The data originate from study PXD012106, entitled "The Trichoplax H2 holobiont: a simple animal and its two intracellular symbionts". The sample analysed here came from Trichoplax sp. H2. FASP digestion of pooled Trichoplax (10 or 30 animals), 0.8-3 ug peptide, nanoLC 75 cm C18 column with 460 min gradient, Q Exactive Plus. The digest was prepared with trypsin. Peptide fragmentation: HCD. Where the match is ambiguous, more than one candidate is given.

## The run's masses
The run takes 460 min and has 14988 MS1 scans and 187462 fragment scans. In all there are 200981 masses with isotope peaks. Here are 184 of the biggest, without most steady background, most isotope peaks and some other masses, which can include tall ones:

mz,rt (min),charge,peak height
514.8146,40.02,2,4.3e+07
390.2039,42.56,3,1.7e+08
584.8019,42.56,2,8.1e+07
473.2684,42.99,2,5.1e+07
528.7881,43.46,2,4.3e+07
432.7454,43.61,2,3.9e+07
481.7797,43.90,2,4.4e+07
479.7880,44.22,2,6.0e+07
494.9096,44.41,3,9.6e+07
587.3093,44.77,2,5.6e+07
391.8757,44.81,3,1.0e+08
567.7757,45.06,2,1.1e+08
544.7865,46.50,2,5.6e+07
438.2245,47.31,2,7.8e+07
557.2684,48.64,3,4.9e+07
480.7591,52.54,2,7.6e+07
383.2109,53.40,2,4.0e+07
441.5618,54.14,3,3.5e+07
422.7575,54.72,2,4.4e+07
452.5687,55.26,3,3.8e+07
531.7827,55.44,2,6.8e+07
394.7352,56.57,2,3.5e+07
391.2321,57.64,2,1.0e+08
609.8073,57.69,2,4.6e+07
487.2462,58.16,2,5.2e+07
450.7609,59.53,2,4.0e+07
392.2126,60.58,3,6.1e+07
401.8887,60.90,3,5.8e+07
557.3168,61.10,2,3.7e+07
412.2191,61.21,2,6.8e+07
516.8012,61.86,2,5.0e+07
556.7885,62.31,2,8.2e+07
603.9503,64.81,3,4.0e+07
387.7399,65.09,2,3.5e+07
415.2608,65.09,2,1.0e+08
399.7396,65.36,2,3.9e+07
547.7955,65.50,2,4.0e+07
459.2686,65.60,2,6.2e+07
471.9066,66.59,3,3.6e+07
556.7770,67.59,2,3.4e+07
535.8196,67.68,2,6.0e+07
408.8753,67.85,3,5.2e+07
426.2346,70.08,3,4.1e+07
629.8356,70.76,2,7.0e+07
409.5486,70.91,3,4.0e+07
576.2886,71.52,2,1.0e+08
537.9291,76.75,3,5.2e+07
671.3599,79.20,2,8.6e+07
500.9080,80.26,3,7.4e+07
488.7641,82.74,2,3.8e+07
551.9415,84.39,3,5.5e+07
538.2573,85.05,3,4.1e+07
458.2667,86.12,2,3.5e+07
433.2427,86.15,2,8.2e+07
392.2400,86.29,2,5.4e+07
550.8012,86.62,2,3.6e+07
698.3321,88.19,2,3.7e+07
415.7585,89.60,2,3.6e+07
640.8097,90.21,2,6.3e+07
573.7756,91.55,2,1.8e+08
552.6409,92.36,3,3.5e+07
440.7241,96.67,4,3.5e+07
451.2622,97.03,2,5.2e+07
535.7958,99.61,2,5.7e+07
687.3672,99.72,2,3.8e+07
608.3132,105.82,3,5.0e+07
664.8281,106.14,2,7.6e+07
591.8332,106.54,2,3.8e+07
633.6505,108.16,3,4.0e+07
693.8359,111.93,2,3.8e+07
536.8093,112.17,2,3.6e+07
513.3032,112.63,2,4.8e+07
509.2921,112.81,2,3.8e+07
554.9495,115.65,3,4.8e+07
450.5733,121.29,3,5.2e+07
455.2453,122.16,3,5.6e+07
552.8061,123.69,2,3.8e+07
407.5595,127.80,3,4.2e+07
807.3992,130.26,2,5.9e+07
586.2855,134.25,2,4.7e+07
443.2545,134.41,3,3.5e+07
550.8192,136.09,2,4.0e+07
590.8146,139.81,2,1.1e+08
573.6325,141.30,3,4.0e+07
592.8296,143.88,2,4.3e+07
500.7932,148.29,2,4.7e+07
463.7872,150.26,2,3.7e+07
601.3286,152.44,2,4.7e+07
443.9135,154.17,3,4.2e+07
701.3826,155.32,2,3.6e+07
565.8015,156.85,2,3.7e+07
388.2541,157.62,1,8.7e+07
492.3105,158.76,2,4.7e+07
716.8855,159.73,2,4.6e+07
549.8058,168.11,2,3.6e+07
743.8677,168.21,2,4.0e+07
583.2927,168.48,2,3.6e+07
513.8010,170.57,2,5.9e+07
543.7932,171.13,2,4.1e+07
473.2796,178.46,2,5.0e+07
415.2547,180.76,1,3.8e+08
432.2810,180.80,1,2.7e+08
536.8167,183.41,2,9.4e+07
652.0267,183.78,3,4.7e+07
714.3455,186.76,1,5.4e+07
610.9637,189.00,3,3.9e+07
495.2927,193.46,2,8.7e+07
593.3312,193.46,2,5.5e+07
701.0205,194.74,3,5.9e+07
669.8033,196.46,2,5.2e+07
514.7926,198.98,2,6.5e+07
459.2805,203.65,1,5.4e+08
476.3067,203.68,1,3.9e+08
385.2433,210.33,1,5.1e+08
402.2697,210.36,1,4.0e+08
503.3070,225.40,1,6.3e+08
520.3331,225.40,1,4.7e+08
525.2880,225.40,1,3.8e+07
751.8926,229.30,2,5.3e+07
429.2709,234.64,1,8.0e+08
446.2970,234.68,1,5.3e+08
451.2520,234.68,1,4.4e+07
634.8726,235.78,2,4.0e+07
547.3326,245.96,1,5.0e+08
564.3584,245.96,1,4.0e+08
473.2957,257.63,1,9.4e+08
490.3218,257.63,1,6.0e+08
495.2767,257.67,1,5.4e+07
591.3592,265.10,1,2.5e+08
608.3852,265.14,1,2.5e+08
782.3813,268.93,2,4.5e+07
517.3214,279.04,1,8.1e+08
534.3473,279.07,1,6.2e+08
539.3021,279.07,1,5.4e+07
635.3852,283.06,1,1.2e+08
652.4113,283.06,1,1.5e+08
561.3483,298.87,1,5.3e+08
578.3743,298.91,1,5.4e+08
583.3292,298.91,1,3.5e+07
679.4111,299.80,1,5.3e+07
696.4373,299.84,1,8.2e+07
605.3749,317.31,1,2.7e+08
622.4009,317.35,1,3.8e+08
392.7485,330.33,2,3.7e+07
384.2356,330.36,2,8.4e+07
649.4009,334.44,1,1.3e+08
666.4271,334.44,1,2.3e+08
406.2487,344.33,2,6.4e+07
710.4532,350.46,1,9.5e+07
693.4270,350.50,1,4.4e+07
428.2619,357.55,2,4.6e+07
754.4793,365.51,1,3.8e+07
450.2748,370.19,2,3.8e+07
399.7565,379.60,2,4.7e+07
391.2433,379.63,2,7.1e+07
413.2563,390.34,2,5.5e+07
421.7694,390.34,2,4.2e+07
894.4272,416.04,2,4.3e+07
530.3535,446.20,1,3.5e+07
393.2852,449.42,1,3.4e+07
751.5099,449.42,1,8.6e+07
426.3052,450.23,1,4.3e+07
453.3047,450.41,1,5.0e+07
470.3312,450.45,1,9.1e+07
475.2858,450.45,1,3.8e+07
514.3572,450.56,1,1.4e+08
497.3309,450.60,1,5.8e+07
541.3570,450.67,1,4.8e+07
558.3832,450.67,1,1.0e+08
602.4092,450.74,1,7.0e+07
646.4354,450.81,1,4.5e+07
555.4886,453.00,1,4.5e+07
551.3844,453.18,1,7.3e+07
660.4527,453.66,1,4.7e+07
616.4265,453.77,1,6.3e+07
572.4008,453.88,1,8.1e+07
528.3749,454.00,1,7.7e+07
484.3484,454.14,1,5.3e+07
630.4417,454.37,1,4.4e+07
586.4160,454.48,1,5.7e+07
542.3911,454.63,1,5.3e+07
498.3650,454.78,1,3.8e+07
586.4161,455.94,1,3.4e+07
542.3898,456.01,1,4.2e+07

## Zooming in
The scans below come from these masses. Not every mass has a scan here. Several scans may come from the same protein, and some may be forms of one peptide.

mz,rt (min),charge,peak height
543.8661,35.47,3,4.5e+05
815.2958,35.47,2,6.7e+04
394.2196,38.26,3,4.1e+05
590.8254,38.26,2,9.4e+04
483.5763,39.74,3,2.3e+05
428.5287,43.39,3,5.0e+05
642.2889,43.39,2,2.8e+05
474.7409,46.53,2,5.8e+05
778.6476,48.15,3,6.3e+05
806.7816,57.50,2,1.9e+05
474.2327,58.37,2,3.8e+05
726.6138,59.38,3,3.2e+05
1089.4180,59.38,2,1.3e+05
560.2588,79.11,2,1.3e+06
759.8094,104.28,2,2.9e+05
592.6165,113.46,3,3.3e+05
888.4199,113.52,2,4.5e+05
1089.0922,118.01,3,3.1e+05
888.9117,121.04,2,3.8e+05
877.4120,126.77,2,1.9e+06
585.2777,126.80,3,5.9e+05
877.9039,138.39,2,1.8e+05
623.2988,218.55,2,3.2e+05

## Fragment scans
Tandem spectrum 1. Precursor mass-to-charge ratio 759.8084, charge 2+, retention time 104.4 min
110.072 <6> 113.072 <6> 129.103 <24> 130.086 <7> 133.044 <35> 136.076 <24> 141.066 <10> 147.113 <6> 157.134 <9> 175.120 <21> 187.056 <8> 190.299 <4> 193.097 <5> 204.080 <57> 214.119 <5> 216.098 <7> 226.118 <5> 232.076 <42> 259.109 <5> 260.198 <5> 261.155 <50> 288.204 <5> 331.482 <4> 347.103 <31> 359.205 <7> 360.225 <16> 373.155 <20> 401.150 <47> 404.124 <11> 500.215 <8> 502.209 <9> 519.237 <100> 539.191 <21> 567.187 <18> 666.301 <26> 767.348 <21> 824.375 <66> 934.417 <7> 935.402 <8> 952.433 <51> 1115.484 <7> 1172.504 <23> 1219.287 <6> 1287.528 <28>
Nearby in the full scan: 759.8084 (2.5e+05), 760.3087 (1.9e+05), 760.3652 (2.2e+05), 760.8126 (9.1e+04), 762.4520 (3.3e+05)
Peak identities: a1 at 133.044; immonium Y at 136.076; y1 at 175.120; a2 at 204.080; b2 at 232.076; b3 at 347.103; b4 at 404.124; y4-17 at 502.209; y4 at 519.237; a5 at 539.191; b5 at 567.187; y5 at 666.301; y6 at 767.348; y7 at 824.375; y8-18 at 934.417; y8-17 at 935.402; y8 at 952.433; y9 at 1115.484; y10 at 1172.504; y11 at 1287.528
Leading candidate: C(cam)ADGYQGTFPSC(cam)R (prob. 0.99)

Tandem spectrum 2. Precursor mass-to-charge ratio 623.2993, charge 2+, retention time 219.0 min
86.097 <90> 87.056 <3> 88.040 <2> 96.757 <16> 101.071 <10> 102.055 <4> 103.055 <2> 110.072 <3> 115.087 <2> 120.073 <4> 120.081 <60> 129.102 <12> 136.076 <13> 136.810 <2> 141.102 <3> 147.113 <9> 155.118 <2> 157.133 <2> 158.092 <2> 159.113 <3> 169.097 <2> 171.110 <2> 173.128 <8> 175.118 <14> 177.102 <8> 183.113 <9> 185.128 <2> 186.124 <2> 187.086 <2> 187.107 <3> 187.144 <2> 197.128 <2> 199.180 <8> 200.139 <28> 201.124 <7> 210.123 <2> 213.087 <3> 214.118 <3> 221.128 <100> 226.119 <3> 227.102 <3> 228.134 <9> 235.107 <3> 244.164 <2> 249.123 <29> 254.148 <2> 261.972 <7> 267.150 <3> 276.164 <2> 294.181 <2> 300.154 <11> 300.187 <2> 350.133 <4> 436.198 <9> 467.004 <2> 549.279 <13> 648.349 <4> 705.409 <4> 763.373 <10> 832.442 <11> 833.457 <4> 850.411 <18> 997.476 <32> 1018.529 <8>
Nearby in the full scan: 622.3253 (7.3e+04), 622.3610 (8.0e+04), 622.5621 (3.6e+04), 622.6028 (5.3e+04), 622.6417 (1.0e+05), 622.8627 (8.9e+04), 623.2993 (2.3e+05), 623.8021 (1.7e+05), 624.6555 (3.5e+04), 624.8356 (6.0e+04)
Peak identities: immonium L/I at 86.097; immonium D at 88.040; immonium F at 120.081; y1-17 at 158.092; y1 at 175.118; a2 at 221.128; int(FS) at 235.107; b2 at 249.123; y2 at 276.164; int(FSD) at 350.133; y3 at 436.198; y4 at 549.279; y5 at 648.349; y6 at 763.373; y7 at 850.411; y8 at 997.476
Leading candidate: TFFSDVIC(cam)TR (prob. 0.99)

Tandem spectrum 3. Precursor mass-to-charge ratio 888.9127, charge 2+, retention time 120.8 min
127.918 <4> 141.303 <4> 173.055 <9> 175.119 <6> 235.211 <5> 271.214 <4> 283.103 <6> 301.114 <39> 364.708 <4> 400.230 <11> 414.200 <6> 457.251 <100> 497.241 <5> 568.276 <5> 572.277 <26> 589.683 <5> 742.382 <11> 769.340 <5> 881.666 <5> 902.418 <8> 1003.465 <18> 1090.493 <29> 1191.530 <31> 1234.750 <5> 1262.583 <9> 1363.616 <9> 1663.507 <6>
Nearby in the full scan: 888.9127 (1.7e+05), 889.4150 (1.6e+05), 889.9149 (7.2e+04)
Peak identities: b2 at 173.055; y1 at 175.119; b3-18 at 283.103; b3 at 301.114; y3 at 400.230; b4 at 414.200; y4 at 457.251; b5-18 at 497.241; b6-18 at 568.276; y5 at 572.277; y7 at 742.382; y8 at 902.418; y9 at 1003.465; y10 at 1090.493; y11 at 1191.530; y12 at 1262.583; y13 at 1363.616
Leading candidate: GDQLTATSTC(cam)GLN(deam)GPQR (prob. 0.99)

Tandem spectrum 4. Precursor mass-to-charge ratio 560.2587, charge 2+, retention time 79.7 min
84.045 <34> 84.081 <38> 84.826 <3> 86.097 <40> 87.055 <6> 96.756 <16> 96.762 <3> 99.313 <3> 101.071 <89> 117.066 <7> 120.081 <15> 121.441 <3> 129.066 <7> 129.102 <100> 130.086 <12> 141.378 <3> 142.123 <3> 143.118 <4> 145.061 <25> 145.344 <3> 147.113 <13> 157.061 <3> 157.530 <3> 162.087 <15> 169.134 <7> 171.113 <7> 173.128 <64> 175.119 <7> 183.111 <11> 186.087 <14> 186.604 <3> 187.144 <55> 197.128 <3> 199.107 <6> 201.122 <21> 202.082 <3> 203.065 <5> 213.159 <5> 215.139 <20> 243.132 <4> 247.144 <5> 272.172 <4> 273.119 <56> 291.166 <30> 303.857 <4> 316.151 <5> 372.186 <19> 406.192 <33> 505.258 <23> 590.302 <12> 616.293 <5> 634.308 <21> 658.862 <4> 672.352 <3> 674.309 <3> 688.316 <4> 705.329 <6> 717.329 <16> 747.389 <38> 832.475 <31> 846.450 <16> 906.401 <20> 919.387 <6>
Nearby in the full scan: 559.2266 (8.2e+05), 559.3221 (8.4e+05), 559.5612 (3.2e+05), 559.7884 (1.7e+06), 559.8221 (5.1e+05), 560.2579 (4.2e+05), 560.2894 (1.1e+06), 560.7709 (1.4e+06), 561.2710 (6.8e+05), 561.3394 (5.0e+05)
Peak identities: immonium L/I at 86.097; a2 at 173.128; y1 at 175.119; b2-18 at 183.111; b2 at 201.122; b3 at 316.151; y3 at 406.192; y4 at 505.258; y6 at 717.329; y8 at 919.387
Leading candidate: SLDSPDVC(cam)AR (prob. 0.99)

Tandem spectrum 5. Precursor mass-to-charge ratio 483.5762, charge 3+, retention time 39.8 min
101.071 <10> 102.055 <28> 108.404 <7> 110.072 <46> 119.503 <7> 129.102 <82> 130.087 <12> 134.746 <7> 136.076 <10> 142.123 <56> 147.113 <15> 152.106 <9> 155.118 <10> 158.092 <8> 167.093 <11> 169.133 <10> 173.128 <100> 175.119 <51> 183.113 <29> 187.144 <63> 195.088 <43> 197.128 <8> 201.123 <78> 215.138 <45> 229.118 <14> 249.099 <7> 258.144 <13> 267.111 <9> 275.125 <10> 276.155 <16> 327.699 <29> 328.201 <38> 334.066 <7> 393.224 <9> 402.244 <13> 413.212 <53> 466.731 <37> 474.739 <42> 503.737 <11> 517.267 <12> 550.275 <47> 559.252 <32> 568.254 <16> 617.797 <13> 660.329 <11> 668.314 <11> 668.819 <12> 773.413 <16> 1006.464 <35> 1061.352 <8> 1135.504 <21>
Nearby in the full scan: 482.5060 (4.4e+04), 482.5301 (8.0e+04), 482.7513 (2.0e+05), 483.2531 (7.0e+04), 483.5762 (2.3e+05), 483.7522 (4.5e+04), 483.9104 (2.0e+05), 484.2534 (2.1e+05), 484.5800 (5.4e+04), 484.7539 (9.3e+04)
Peak identities: immonium Q at 101.071; immonium E at 102.055; immonium H at 110.072; y1-18 at 129.102; y1-17 at 130.087; y1 at 147.113; a2 at 187.144; b2-18 at 197.128; b2 at 215.138; y2-18 at 258.144; y2 at 276.155; y3 at 413.212; y8^2 at 503.737; y4 at 550.275; y9-18^2 at 559.252; y9^2 at 568.254; y10^2 at 617.797; y11^2 at 668.314; y11^2 M+1 at 668.819; y8 at 1006.464; y9 at 1135.504
Leading candidate: ITVENDQVHHEK (prob. 0.99)

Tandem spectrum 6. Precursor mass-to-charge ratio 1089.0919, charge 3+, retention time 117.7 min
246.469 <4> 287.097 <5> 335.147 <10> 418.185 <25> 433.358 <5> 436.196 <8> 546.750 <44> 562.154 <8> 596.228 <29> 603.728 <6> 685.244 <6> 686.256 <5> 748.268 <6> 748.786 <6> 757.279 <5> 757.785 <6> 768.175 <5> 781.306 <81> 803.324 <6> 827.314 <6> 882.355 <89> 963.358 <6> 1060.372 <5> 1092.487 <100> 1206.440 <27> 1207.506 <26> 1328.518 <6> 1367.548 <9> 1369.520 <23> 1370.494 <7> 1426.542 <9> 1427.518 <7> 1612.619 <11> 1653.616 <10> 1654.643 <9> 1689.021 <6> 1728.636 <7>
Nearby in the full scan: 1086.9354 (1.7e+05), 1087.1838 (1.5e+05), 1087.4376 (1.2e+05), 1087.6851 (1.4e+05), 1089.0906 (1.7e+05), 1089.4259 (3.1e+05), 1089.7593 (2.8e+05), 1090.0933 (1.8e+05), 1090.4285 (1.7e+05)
Peak identities: int(DGN) at 287.097; y2 at 335.147; b3 at 418.185; y3 at 436.196; y9^2 at 546.750; y4 at 596.228; b9^2 at 603.728; b12-18^2 at 748.268; b12^2 at 757.279; b12^2 M+1 at 757.785; y6 at 781.306; b6 at 803.324; y14^2 at 827.314; y7 at 882.355; b7 at 963.358; b8-17 at 1060.372; y9 at 1092.487; b9 at 1206.440; y10 at 1207.506; y11 at 1367.548; b10 at 1369.520; b11 at 1426.542; b13 at 1612.619; y14 at 1653.616
Leading candidate: TC(cam)RPC(cam)QC(cam)NEYGSVDGNC(cam)DPITGQC(cam)TC(cam)R (prob. 0.99)

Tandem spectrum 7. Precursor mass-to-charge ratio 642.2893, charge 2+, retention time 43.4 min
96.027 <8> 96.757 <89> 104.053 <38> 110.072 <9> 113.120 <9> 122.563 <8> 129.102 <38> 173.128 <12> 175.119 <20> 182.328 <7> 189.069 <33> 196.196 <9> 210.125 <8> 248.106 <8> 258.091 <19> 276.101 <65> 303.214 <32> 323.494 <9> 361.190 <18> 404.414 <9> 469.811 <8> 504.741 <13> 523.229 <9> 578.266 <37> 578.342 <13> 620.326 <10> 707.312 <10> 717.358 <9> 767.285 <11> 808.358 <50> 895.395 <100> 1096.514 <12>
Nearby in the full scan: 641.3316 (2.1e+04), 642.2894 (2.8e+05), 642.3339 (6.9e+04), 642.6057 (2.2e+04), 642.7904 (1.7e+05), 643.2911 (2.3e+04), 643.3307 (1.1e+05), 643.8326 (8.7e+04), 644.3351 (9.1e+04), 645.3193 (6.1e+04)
Peak identities: immonium M at 104.053; y1-18 at 129.102; b2 at 189.069; a3 at 248.106; b3-18 at 258.091; b3 at 276.101; y2 at 303.214; y8^2 at 504.741; y4 at 578.266; y5 at 707.312; y6 at 808.358; y7 at 895.395
Leading candidate: MGSLSTEC(cam)DRK (prob. 0.99)

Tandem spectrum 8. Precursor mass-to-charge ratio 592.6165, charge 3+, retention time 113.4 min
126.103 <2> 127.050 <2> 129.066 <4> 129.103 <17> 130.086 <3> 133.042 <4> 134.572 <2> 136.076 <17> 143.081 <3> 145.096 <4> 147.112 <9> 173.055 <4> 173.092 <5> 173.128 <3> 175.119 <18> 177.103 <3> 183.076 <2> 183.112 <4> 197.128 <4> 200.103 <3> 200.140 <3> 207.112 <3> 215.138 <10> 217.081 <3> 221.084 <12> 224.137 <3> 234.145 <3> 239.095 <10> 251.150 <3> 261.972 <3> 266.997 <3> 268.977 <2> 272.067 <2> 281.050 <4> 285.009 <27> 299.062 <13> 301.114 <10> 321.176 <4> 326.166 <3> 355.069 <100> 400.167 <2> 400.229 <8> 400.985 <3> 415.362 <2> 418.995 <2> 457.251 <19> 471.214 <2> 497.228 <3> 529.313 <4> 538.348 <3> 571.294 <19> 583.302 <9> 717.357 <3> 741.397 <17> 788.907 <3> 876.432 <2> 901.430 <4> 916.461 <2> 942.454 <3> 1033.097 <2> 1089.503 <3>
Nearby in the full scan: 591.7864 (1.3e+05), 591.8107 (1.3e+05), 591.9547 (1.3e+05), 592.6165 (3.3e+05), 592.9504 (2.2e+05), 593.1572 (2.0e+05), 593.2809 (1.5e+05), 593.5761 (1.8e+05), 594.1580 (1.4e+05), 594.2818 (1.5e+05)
Against scan 3, this peptide measures about 0.98 Da lighter. Recurring here: that scan's b2, b3, y1, y3 and y4. Shifted by that mass: that scan's y5 to 571.294, y7 to 741.397, y8 to 901.430, y10 to 1089.503.
Peak identities: immonium C(cam) at 133.042; b2 at 173.055; y1 at 175.119; b3 at 301.114; y3 at 400.229; y4 at 457.251; y5 at 571.294; y7 at 741.397; y8 at 901.430; y10 at 1089.503
Leading candidate: GDQLTATSTC(cam)GLNGPQR (prob. 0.99)

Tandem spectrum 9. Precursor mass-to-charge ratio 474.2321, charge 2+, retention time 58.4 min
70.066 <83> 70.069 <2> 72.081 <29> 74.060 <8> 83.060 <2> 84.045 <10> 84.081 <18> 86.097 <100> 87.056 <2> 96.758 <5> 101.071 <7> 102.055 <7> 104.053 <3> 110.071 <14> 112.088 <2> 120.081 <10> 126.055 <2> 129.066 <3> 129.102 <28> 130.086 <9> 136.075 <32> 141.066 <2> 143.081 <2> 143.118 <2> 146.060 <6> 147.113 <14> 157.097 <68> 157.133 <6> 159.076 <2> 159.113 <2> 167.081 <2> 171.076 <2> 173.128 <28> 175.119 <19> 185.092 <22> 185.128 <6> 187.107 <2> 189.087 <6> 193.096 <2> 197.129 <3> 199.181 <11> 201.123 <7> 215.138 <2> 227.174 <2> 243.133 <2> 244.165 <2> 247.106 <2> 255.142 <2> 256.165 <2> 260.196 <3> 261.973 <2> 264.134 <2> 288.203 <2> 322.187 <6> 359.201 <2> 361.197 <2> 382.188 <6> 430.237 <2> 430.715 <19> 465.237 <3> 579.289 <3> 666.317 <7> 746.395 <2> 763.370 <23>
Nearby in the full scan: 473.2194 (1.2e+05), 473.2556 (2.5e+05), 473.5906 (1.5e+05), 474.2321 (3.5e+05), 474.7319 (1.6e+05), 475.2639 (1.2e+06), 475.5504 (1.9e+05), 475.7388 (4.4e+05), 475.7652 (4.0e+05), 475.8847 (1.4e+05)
Peak identities: immonium P at 70.066; immonium E-18 at 84.045; immonium E at 102.055; immonium R-17 at 112.088; immonium F at 120.081; a2 at 157.097; b2-18 at 167.081; y1 at 175.119; b2 at 185.092; b3-18 at 264.134; y2 at 322.187; y7^2 at 382.188; y8^2 at 430.715; y5 at 579.289; y6 at 666.317; y7 at 763.370
Leading candidate: SPPSGAEFR (prob. 0.99)

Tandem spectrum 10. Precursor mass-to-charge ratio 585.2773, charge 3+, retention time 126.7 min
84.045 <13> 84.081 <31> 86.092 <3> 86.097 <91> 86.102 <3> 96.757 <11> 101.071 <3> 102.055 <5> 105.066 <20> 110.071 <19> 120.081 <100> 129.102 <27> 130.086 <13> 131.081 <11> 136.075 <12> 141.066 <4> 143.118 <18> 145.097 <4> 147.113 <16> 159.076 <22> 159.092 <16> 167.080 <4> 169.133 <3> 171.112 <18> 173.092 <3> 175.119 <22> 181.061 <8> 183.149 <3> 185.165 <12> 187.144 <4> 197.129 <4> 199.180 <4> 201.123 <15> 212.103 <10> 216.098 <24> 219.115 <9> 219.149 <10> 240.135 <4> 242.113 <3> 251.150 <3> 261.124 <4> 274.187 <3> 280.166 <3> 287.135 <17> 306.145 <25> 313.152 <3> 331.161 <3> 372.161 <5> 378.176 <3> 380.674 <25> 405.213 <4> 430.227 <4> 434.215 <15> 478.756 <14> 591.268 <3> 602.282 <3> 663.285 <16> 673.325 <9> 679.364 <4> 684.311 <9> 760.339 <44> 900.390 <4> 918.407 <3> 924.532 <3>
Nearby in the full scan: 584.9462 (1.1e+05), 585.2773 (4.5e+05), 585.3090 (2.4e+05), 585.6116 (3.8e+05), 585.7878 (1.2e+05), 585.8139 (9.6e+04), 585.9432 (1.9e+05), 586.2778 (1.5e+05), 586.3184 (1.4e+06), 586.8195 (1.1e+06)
Peak identities: immonium F at 120.081; a2 at 131.081; b2-18 at 141.066; b2 at 159.076; y1 at 175.119; y2 at 274.187; b3 at 306.145; int(TPN) at 313.152; int(GTAT) at 331.161; y6-17^2 at 372.161; y6^2 at 380.674; b4 at 405.213; y3 at 434.215; y5 at 663.285; y6 at 760.339; y8-18 at 900.390; y8 at 918.407
Leading candidate: TGFVGTATTGTPNDC(cam)VR (prob. 0.99)

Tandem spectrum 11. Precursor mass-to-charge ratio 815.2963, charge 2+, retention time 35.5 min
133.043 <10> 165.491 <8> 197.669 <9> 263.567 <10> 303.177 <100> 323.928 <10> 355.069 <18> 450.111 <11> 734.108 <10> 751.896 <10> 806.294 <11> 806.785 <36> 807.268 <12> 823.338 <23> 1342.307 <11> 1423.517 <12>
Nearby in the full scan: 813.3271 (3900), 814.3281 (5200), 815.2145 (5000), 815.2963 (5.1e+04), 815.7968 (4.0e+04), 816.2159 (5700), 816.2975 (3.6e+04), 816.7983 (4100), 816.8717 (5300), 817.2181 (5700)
Peak identities: a1 at 133.043; y2 at 303.177; b3 at 450.111; precursor-18^2 at 806.294; precursor-17^2 at 806.785; b6 at 807.268; y7 at 823.338
Leading candidate: C(cam)EC(cam)YGHSASC(cam)DQR (prob. 0.90)

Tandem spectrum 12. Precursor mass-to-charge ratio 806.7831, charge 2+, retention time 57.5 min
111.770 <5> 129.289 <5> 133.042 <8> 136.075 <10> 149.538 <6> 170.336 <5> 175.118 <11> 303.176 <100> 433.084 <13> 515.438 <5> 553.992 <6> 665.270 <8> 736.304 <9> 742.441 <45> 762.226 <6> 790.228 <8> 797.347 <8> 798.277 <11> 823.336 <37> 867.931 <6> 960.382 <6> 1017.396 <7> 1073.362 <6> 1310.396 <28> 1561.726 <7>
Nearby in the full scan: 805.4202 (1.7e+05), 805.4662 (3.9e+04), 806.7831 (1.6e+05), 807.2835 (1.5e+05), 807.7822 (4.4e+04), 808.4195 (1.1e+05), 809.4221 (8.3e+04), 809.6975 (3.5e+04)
Against scan 11, the neutral mass is about 17.03 Da lighter. Shared peaks include scan 11's y2 and y7. Shifted by that mass: scan 11's b3 to 433.084, b6 to 790.228.
Peak identities: immonium C(cam) at 133.042; immonium Y at 136.075; y1 at 175.118; y2 at 303.176; b3 at 433.084; y5 at 665.270; y6 at 736.304; b6 at 790.228; precursor-17^2 at 798.277; y7 at 823.336; y8 at 960.382; b11 at 1310.396
Leading candidate: C(pyrocam)EC(cam)YGHSASC(cam)DQR (prob. 0.75); else something unlisted (prob. 0.25)

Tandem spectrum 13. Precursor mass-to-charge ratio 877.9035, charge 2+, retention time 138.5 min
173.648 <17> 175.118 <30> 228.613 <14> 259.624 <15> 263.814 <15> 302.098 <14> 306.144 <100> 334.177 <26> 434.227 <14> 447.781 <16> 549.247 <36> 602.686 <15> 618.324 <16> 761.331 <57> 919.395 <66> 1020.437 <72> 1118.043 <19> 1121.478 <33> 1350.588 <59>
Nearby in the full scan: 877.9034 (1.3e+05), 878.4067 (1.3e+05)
Compared with scan 10, this peptide measures about 0.98 Da heavier. Recurring here: scan 10's b3 and y1. Moved by the same mass: scan 10's y6 to 761.331, y8 to 919.395.
Peak identities: y1 at 175.118; b3 at 306.144; y4 at 549.247; y6 at 761.331; y8 at 919.395; y9 at 1020.437; y10 at 1121.478; y13 at 1350.588
Leading candidate: TGFVGTATTGTPN(deam)DC(cam)VR (prob. 0.98)

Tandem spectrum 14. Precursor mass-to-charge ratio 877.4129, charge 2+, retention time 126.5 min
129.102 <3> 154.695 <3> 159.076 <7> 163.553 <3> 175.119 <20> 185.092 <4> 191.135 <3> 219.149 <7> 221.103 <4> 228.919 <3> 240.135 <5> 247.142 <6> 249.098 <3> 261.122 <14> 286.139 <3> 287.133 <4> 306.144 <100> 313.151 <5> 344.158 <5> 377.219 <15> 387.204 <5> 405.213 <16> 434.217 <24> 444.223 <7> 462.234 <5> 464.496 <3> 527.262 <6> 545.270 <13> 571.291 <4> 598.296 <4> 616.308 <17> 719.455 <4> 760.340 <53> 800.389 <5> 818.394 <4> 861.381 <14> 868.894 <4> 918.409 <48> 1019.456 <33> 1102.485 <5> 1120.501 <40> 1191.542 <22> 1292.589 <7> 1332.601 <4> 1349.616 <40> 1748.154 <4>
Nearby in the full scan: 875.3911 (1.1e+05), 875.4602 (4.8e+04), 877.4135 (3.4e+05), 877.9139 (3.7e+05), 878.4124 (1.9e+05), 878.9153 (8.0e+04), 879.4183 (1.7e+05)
Same neutral mass as scan 10, in a different charge state and at about the same time. The peaks in common include scan 10's b2, b3, b4, y1, y3, y6 and y8.
Peak identities: b2 at 159.076; y1 at 175.119; int(FV-28) at 219.149; int(FV) at 247.142; b3 at 306.144; int(TPN) at 313.151; a4 at 377.219; b4-18 at 387.204; b4 at 405.213; y3 at 434.217; b5-18 at 444.223; b5 at 462.234; b6-18 at 545.270; b7-18 at 616.308; y6 at 760.340; y7 at 861.381; precursor-17^2 at 868.894; y8 at 918.409; y9 at 1019.456; y10-18 at 1102.485; y10 at 1120.501; y11 at 1191.542; y12 at 1292.589; y13 at 1349.616
Leading candidate: TGFVGTATTGTPNDC(cam)VR (prob. 0.99)

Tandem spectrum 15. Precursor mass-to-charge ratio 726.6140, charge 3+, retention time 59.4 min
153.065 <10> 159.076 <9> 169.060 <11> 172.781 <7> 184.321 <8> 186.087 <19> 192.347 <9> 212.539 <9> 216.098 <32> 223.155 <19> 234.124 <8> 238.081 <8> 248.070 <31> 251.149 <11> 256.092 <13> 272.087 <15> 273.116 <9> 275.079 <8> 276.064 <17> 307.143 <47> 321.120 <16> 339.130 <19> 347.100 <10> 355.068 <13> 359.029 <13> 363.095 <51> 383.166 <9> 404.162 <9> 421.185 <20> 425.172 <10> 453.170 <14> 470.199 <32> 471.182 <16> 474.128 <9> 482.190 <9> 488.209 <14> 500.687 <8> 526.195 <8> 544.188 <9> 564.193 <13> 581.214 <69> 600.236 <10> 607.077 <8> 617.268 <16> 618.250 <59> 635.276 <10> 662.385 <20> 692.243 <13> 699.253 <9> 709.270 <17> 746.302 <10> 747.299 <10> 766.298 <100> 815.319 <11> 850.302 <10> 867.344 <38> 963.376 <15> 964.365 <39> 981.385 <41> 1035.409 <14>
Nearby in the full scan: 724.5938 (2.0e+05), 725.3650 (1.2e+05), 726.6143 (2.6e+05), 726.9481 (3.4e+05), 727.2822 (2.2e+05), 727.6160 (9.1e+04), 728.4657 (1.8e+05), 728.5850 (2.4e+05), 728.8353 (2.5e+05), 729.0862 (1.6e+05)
Peak identities: int(TG) at 159.076; b2-17 at 169.060; b2 at 186.087; int(TN) at 216.098; int(SC(cam)) at 248.070; b3-17 at 256.092; b3 at 273.116; int(C(cam)N) at 275.079; int(C(cam)D) at 276.064; y2 at 307.143; int(C(cam)DA) at 347.100; int(SC(cam)D) at 363.095; y3-17 at 404.162; y3 at 421.185; y7-18^2 at 425.172; b5-18 at 470.199; b5-17 at 471.182; y8-18^2 at 482.190; b5 at 488.209; y4-17 at 564.193; y4 at 581.214; b6-18 at 617.268; b6-17 at 618.250; b6 at 635.276; y5-17 at 692.243; y12-17^2 at 699.253; y5 at 709.270; b7-18 at 746.302; b7-17 at 747.299; y6 at 766.298; y7 at 867.344; y8-18 at 963.376; y8-17 at 964.365; y8 at 981.385
Leading candidate: QGSTNFESC(cam)DANTGQC(cam)NC(cam)K (prob. 0.99)

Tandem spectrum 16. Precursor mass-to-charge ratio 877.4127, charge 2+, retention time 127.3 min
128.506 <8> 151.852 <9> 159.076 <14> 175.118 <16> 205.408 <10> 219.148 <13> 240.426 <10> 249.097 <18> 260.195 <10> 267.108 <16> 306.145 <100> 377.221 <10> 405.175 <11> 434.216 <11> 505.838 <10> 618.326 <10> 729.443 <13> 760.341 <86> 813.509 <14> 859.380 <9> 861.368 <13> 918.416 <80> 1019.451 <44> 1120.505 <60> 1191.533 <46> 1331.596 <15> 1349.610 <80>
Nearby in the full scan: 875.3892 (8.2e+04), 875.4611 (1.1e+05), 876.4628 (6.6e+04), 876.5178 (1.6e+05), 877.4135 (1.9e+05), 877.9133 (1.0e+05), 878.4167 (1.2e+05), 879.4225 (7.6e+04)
Same precursor as scan 14. Recurring here: scan 14's y1, y3, y6, y8, y9, y10, y11 and y13.
Peak identities: b2 at 159.076; y1 at 175.118; b3 at 306.145; y3 at 434.216; y6 at 760.341; y8 at 918.416; y9 at 1019.451; y10 at 1120.505; y11 at 1191.533; y13-18 at 1331.596; y13 at 1349.610
Leading candidate: TGFVGTATTGTPNDC(cam)VR (prob. 0.99)

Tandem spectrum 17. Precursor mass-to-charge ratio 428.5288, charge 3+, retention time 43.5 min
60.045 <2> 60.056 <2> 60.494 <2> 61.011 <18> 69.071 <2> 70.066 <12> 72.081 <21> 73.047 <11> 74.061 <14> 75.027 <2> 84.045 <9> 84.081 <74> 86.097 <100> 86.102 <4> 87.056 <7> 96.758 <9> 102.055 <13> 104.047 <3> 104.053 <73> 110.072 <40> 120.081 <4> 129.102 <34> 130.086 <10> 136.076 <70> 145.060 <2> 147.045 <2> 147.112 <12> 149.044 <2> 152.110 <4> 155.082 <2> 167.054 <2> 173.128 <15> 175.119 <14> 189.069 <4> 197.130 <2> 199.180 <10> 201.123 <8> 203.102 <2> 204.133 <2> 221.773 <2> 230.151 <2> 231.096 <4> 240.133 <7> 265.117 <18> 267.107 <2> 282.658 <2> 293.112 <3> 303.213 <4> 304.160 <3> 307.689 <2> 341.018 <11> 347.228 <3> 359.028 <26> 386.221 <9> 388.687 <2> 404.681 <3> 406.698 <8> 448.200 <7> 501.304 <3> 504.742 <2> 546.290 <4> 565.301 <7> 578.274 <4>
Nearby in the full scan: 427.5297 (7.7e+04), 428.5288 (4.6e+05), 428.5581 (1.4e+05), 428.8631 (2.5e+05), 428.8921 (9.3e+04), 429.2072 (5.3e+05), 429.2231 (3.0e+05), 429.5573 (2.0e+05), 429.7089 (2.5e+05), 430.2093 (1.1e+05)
The same neutral mass as scan 7, in a different charge state and at about the same time. Recurring here: scan 7's b2, y2, y4 and y8^2.
Peak identities: immonium S at 60.045; y1^2 at 74.061; immonium E-18 at 84.045; immonium K-17 at 84.081; immonium L/I at 86.097; immonium E at 102.055; immonium M at 104.053; y1-18 at 129.102; y1-17 at 130.086; y1 at 147.112; y2^2 at 152.110; b2 at 189.069; y2 at 303.213; y6^2 at 404.681; y7^2 at 448.200; y8^2 at 504.742; y4 at 578.274
Leading candidate: MGSLSTEC(cam)DRK (prob. 0.99)

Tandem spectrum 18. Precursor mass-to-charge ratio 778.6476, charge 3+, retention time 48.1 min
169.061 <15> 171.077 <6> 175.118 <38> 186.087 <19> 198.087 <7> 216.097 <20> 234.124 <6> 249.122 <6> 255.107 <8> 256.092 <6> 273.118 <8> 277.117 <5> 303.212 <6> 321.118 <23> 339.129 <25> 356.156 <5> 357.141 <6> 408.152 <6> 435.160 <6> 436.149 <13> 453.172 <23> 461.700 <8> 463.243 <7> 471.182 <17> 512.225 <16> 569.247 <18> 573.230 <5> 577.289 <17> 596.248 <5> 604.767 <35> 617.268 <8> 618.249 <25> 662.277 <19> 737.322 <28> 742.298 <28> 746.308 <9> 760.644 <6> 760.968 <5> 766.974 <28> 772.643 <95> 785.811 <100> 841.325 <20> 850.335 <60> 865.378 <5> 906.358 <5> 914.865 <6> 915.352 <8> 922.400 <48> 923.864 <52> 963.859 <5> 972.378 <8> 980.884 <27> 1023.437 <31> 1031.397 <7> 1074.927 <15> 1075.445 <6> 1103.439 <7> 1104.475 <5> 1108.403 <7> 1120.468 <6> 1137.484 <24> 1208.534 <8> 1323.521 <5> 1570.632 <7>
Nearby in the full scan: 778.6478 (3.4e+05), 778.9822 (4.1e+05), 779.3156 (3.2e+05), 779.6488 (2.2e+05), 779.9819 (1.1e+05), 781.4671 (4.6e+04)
Relative to scan 15, this peptide measures about 156.10 Da heavier. Recurring here: that scan's b2 and b3. Shifted by that mass: scan 15's y2 to 463.243 (y3 here), y3 to 577.289 (y4 here), y4 to 737.322 (y5 here), y5 to 865.378 (y6 here), y6 to 922.400 (y7 here).
Peak identities: b2-17 at 169.061; y1 at 175.118; b2 at 186.087; int(TN-18) at 198.087; int(TN) at 216.097; int(FE-28) at 249.122; b3-18 at 255.107; b3-17 at 256.092; b3 at 273.118; int(FE) at 277.117; y2 at 303.212; b4-18 at 356.156; b4-17 at 357.141; y7^2 at 461.700; y3 at 463.243; b5-17 at 471.182; y8^2 at 512.225; y9^2 at 569.247; y4 at 577.289; y10-17^2 at 596.248; y10^2 at 604.767; b6-18 at 617.268; b6-17 at 618.249; y11^2 at 662.277; y5 at 737.322; y12^2 at 742.298; b7-18 at 746.308; precursor-18^3 at 772.643; y13^2 at 785.811; y14-18^2 at 841.325; y14^2 at 850.335; y6 at 865.378; y15-18^2 at 914.865; y15-17^2 at 915.352; y7 at 922.400; y15^2 at 923.864; y16-17^2 at 972.378; y16^2 at 980.884; y8 at 1023.437; y17^2 at 1031.397; y18^2 at 1074.927; y19^2 at 1103.439; b10-18 at 1108.403; y9-17 at 1120.468; y9 at 1137.484; y10 at 1208.534; y13 at 1570.632
Leading candidate: QGSTNFESC(cam)DANTGQC(cam)NC(cam)KR (prob. 0.99)

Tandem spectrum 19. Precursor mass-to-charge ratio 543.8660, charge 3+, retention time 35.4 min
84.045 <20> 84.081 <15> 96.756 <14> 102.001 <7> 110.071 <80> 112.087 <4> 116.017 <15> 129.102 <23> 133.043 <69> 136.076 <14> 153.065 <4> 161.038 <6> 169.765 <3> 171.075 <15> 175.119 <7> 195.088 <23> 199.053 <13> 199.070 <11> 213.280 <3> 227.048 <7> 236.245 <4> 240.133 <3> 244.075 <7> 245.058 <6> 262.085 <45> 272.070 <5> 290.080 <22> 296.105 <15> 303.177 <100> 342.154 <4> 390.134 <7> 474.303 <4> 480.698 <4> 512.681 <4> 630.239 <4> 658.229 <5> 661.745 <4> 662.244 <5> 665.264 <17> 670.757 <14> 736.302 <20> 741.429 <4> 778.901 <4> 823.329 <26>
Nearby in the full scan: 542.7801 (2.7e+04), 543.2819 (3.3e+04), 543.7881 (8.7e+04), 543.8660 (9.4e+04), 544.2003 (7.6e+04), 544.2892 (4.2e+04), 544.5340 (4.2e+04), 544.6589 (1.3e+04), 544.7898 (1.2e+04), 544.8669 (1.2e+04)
Peak identities: immonium E-18 at 84.045; immonium H at 110.071; immonium R-17 at 112.087; a1 at 133.043; immonium Y at 136.076; y1 at 175.119; int(GH) at 195.088; a2 at 262.085; b2-18 at 272.070; b2 at 290.080; y2 at 303.177; y8^2 at 480.698; y11-18^2 at 661.745; y11-17^2 at 662.244; y5 at 665.264; y11^2 at 670.757; y6 at 736.302; y7 at 823.329
Leading candidate: C(cam)EC(cam)YGHSASC(cam)DQR (prob. 0.99)

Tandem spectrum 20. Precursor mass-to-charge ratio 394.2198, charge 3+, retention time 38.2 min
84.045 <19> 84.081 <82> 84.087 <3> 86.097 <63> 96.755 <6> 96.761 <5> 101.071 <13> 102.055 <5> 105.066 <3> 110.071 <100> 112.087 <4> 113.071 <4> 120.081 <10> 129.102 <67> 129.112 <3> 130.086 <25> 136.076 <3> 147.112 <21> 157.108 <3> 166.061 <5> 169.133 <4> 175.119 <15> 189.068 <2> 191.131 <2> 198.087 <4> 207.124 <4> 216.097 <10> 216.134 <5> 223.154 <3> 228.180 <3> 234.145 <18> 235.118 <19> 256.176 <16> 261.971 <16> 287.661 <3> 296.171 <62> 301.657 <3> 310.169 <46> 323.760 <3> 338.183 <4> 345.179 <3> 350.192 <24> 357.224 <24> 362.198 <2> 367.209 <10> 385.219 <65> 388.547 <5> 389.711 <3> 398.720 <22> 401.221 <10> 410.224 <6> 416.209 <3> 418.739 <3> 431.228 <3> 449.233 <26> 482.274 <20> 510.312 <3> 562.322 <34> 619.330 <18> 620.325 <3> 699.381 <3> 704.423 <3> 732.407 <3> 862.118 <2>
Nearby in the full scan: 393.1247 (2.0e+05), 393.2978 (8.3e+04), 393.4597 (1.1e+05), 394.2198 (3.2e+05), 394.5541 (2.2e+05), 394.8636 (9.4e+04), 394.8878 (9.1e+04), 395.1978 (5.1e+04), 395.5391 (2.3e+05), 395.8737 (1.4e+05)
Peak identities: immonium E-18 at 84.045; immonium K-17 at 84.081; immonium L/I at 86.097; immonium Q at 101.071; immonium E at 102.055; immonium H at 110.071; immonium R-17 at 112.087; b2-17^2 at 120.081; y1-18 at 129.102; a1 at 129.112; y1-17 at 130.086; y1 at 147.112; int(SQ-18) at 198.087; int(PH-28) at 207.124; int(SQ) at 216.097; y2-18 at 216.134; a2 at 228.180; y2 at 234.145; int(PH) at 235.118; b2 at 256.176; b5-17^2 at 301.657; b5^2 at 310.169; int(HLS) at 338.183; y3-17 at 345.179; y6^2 at 350.192; a3 at 357.224; y3 at 362.198; b3-18 at 367.209; b3 at 385.219; precursor-17^3 at 388.547; y7-18^2 at 389.711; y7^2 at 398.720; b7-18^2 at 401.221; b7^2 at 410.224; y4-18 at 431.228; y4 at 449.233; b4 at 482.274; y5 at 562.322; b5 at 619.330; y6 at 699.381; a6 at 704.423; b6 at 732.407
Leading candidate: RVEPHLSQSK (prob. 0.99)

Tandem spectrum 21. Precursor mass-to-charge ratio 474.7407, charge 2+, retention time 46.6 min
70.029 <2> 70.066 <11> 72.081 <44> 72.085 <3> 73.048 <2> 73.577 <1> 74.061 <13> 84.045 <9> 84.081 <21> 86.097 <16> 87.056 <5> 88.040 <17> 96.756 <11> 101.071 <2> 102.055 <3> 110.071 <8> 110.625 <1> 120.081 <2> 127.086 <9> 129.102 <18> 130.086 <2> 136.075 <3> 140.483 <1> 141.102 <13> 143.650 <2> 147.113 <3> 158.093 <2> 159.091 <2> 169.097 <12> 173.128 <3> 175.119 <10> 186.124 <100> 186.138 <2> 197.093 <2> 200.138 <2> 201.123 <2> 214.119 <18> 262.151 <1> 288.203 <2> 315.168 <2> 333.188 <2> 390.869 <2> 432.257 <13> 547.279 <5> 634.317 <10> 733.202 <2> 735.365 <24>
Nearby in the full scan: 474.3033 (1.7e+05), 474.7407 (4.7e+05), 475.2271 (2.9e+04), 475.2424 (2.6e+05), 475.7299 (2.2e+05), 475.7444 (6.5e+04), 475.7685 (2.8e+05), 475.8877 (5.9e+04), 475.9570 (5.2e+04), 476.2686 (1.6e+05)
Peak identities: immonium V at 72.081; immonium T at 74.061; a1 at 87.056; immonium D at 88.040; y1-17 at 158.093; int(VT-28) at 173.128; y1 at 175.119; a2 at 186.124; b2-17 at 197.093; int(VT) at 201.123; b2 at 214.119; y2 at 262.151; b3 at 315.168; y3 at 333.188; y4 at 432.257; y5 at 547.279; y6 at 634.317; y7 at 735.365
Leading candidate: NVTSDVASR (prob. 0.99)

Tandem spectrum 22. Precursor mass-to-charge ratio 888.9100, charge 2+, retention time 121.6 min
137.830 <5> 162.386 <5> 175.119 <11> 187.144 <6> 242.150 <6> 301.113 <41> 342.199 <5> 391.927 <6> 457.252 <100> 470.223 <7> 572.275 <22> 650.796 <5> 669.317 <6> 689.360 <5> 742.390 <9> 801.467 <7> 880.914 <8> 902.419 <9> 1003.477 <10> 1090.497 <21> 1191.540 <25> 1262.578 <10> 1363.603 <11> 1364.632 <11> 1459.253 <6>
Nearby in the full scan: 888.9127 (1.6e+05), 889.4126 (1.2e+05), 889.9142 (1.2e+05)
Same precursor as scan 3. The peaks in common include scan 3's y5, y7, y8, y9, y10, y11, y12 and y13.
Peak identities: y1 at 175.119; int(QL) at 242.150; b3 at 301.113; y4 at 457.252; y5 at 572.275; b7-18 at 669.317; y7 at 742.390; y8 at 902.419; y9 at 1003.477; y10 at 1090.497; y11 at 1191.540; y12 at 1262.578; y13 at 1363.603
Leading candidate: GDQLTATSTC(cam)GLN(deam)GPQR (prob. 0.99)

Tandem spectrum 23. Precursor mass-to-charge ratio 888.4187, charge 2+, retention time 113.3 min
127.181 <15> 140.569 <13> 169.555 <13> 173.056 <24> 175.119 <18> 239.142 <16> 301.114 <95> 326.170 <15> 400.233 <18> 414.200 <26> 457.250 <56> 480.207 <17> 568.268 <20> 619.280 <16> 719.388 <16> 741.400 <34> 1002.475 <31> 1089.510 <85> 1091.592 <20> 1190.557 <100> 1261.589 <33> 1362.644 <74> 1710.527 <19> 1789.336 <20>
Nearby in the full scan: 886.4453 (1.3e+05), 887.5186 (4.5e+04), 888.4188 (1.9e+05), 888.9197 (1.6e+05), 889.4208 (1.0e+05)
Same neutral mass as scan 8, at another charge and at about the same time. Recurring here: that scan's b2, b3, y1, y3, y4, y7 and y10.
Peak identities: b2 at 173.056; y1 at 175.119; b3 at 301.114; y3 at 400.233; b4 at 414.200; y4 at 457.250; b6-18 at 568.268; y7 at 741.400; y9 at 1002.475; y10 at 1089.510; y11 at 1190.557; y12 at 1261.589; y13 at 1362.644
Leading candidate: GDQLTATSTC(cam)GLNGPQR (prob. 0.99)

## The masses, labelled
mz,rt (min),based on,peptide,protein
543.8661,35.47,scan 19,C(cam)EC(cam)YGHSASC(cam)DQR,Uncharacterized protein (B3RUG1)
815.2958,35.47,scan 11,C(cam)EC(cam)YGHSASC(cam)DQR,Uncharacterized protein (B3RUG1)
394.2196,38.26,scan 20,RVEPHLSQSK,Cilia- and flagella-associated protein 263 (B3RVE1)
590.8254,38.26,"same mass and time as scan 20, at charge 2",RVEPHLSQSK,Cilia- and flagella-associated protein 263 (B3RVE1)
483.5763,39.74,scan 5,ITVENDQVHHEK,Cilia- and flagella-associated protein 263 (B3RVE1)
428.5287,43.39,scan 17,MGSLSTEC(cam)DRK,Uncharacterized protein (B3RUG1)
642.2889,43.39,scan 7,MGSLSTEC(cam)DRK,Uncharacterized protein (B3RUG1)
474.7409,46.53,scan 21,NVTSDVASR,BSD domain-containing protein (B3RYD7)
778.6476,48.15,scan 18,QGSTNFESC(cam)DANTGQC(cam)NC(cam)KR,Uncharacterized protein (B3RUG1)
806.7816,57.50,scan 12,C(pyrocam)EC(cam)YGHSASC(cam)DQR (uncertain),"Uncharacterized protein (B3RUG1), if the peptide is right"
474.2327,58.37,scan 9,SPPSGAEFR,BSD domain-containing protein (B3RYD7)
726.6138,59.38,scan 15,QGSTNFESC(cam)DANTGQC(cam)NC(cam)K,Uncharacterized protein (B3RUG1)
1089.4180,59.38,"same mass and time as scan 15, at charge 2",QGSTNFESC(cam)DANTGQC(cam)NC(cam)K,Uncharacterized protein (B3RUG1)
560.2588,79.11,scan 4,SLDSPDVC(cam)AR,Uncharacterized protein (B3RUG1)
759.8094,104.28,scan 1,C(cam)ADGYQGTFPSC(cam)R,Uncharacterized protein (B3RUG1)
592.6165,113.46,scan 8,GDQLTATSTC(cam)GLNGPQR,Uncharacterized protein (B3RUG1)
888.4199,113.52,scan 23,GDQLTATSTC(cam)GLNGPQR,Uncharacterized protein (B3RUG1)
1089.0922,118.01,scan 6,TC(cam)RPC(cam)QC(cam)NEYGSVDGNC(cam)DPITGQC(cam)TC(cam)R,Uncharacterized protein (B3RUG1)
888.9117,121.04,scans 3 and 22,GDQLTATSTC(cam)GLN(deam)GPQR,Uncharacterized protein (B3RUG1)
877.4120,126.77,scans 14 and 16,TGFVGTATTGTPNDC(cam)VR,Uncharacterized protein (B3RUG1)
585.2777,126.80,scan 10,TGFVGTATTGTPNDC(cam)VR,Uncharacterized protein (B3RUG1)
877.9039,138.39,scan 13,TGFVGTATTGTPN(deam)DC(cam)VR,Uncharacterized protein (B3RUG1)
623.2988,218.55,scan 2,TFFSDVIC(cam)TR,Uncharacterized protein (B3RUG1)

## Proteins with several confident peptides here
- Scans 1, 2, 3, 4, 6, 7, 8, 10, 11, 13, 14, 15, 16, 17, 18, 19, 22 and 23: 10 peptides of Uncharacterized protein (TRIADDRAFT_24524, B3RUG1, Trichoplax adhaerens). These scans cover residues 45-61, 178-187, 386-395, 799-818, 841-853, 874-890, 1000-1026, 1106-1116 and 1134-1146 of its 1161 residues. Scan 12 may belong here too.
- Scans 5 and 20: 2 peptides of Cilia- and flagella-associated protein 263 (TRIADDRAFT_24214, B3RVE1, Trichoplax adhaerens). These scans cover residues 61-70 and 299-310 of its 393 residues.
- Scans 9 and 21: 2 peptides of BSD domain-containing protein (TRIADDRAFT_56522, B3RYD7, Trichoplax adhaerens). These scans cover residues 79-87 and 158-166 of its 399 residues.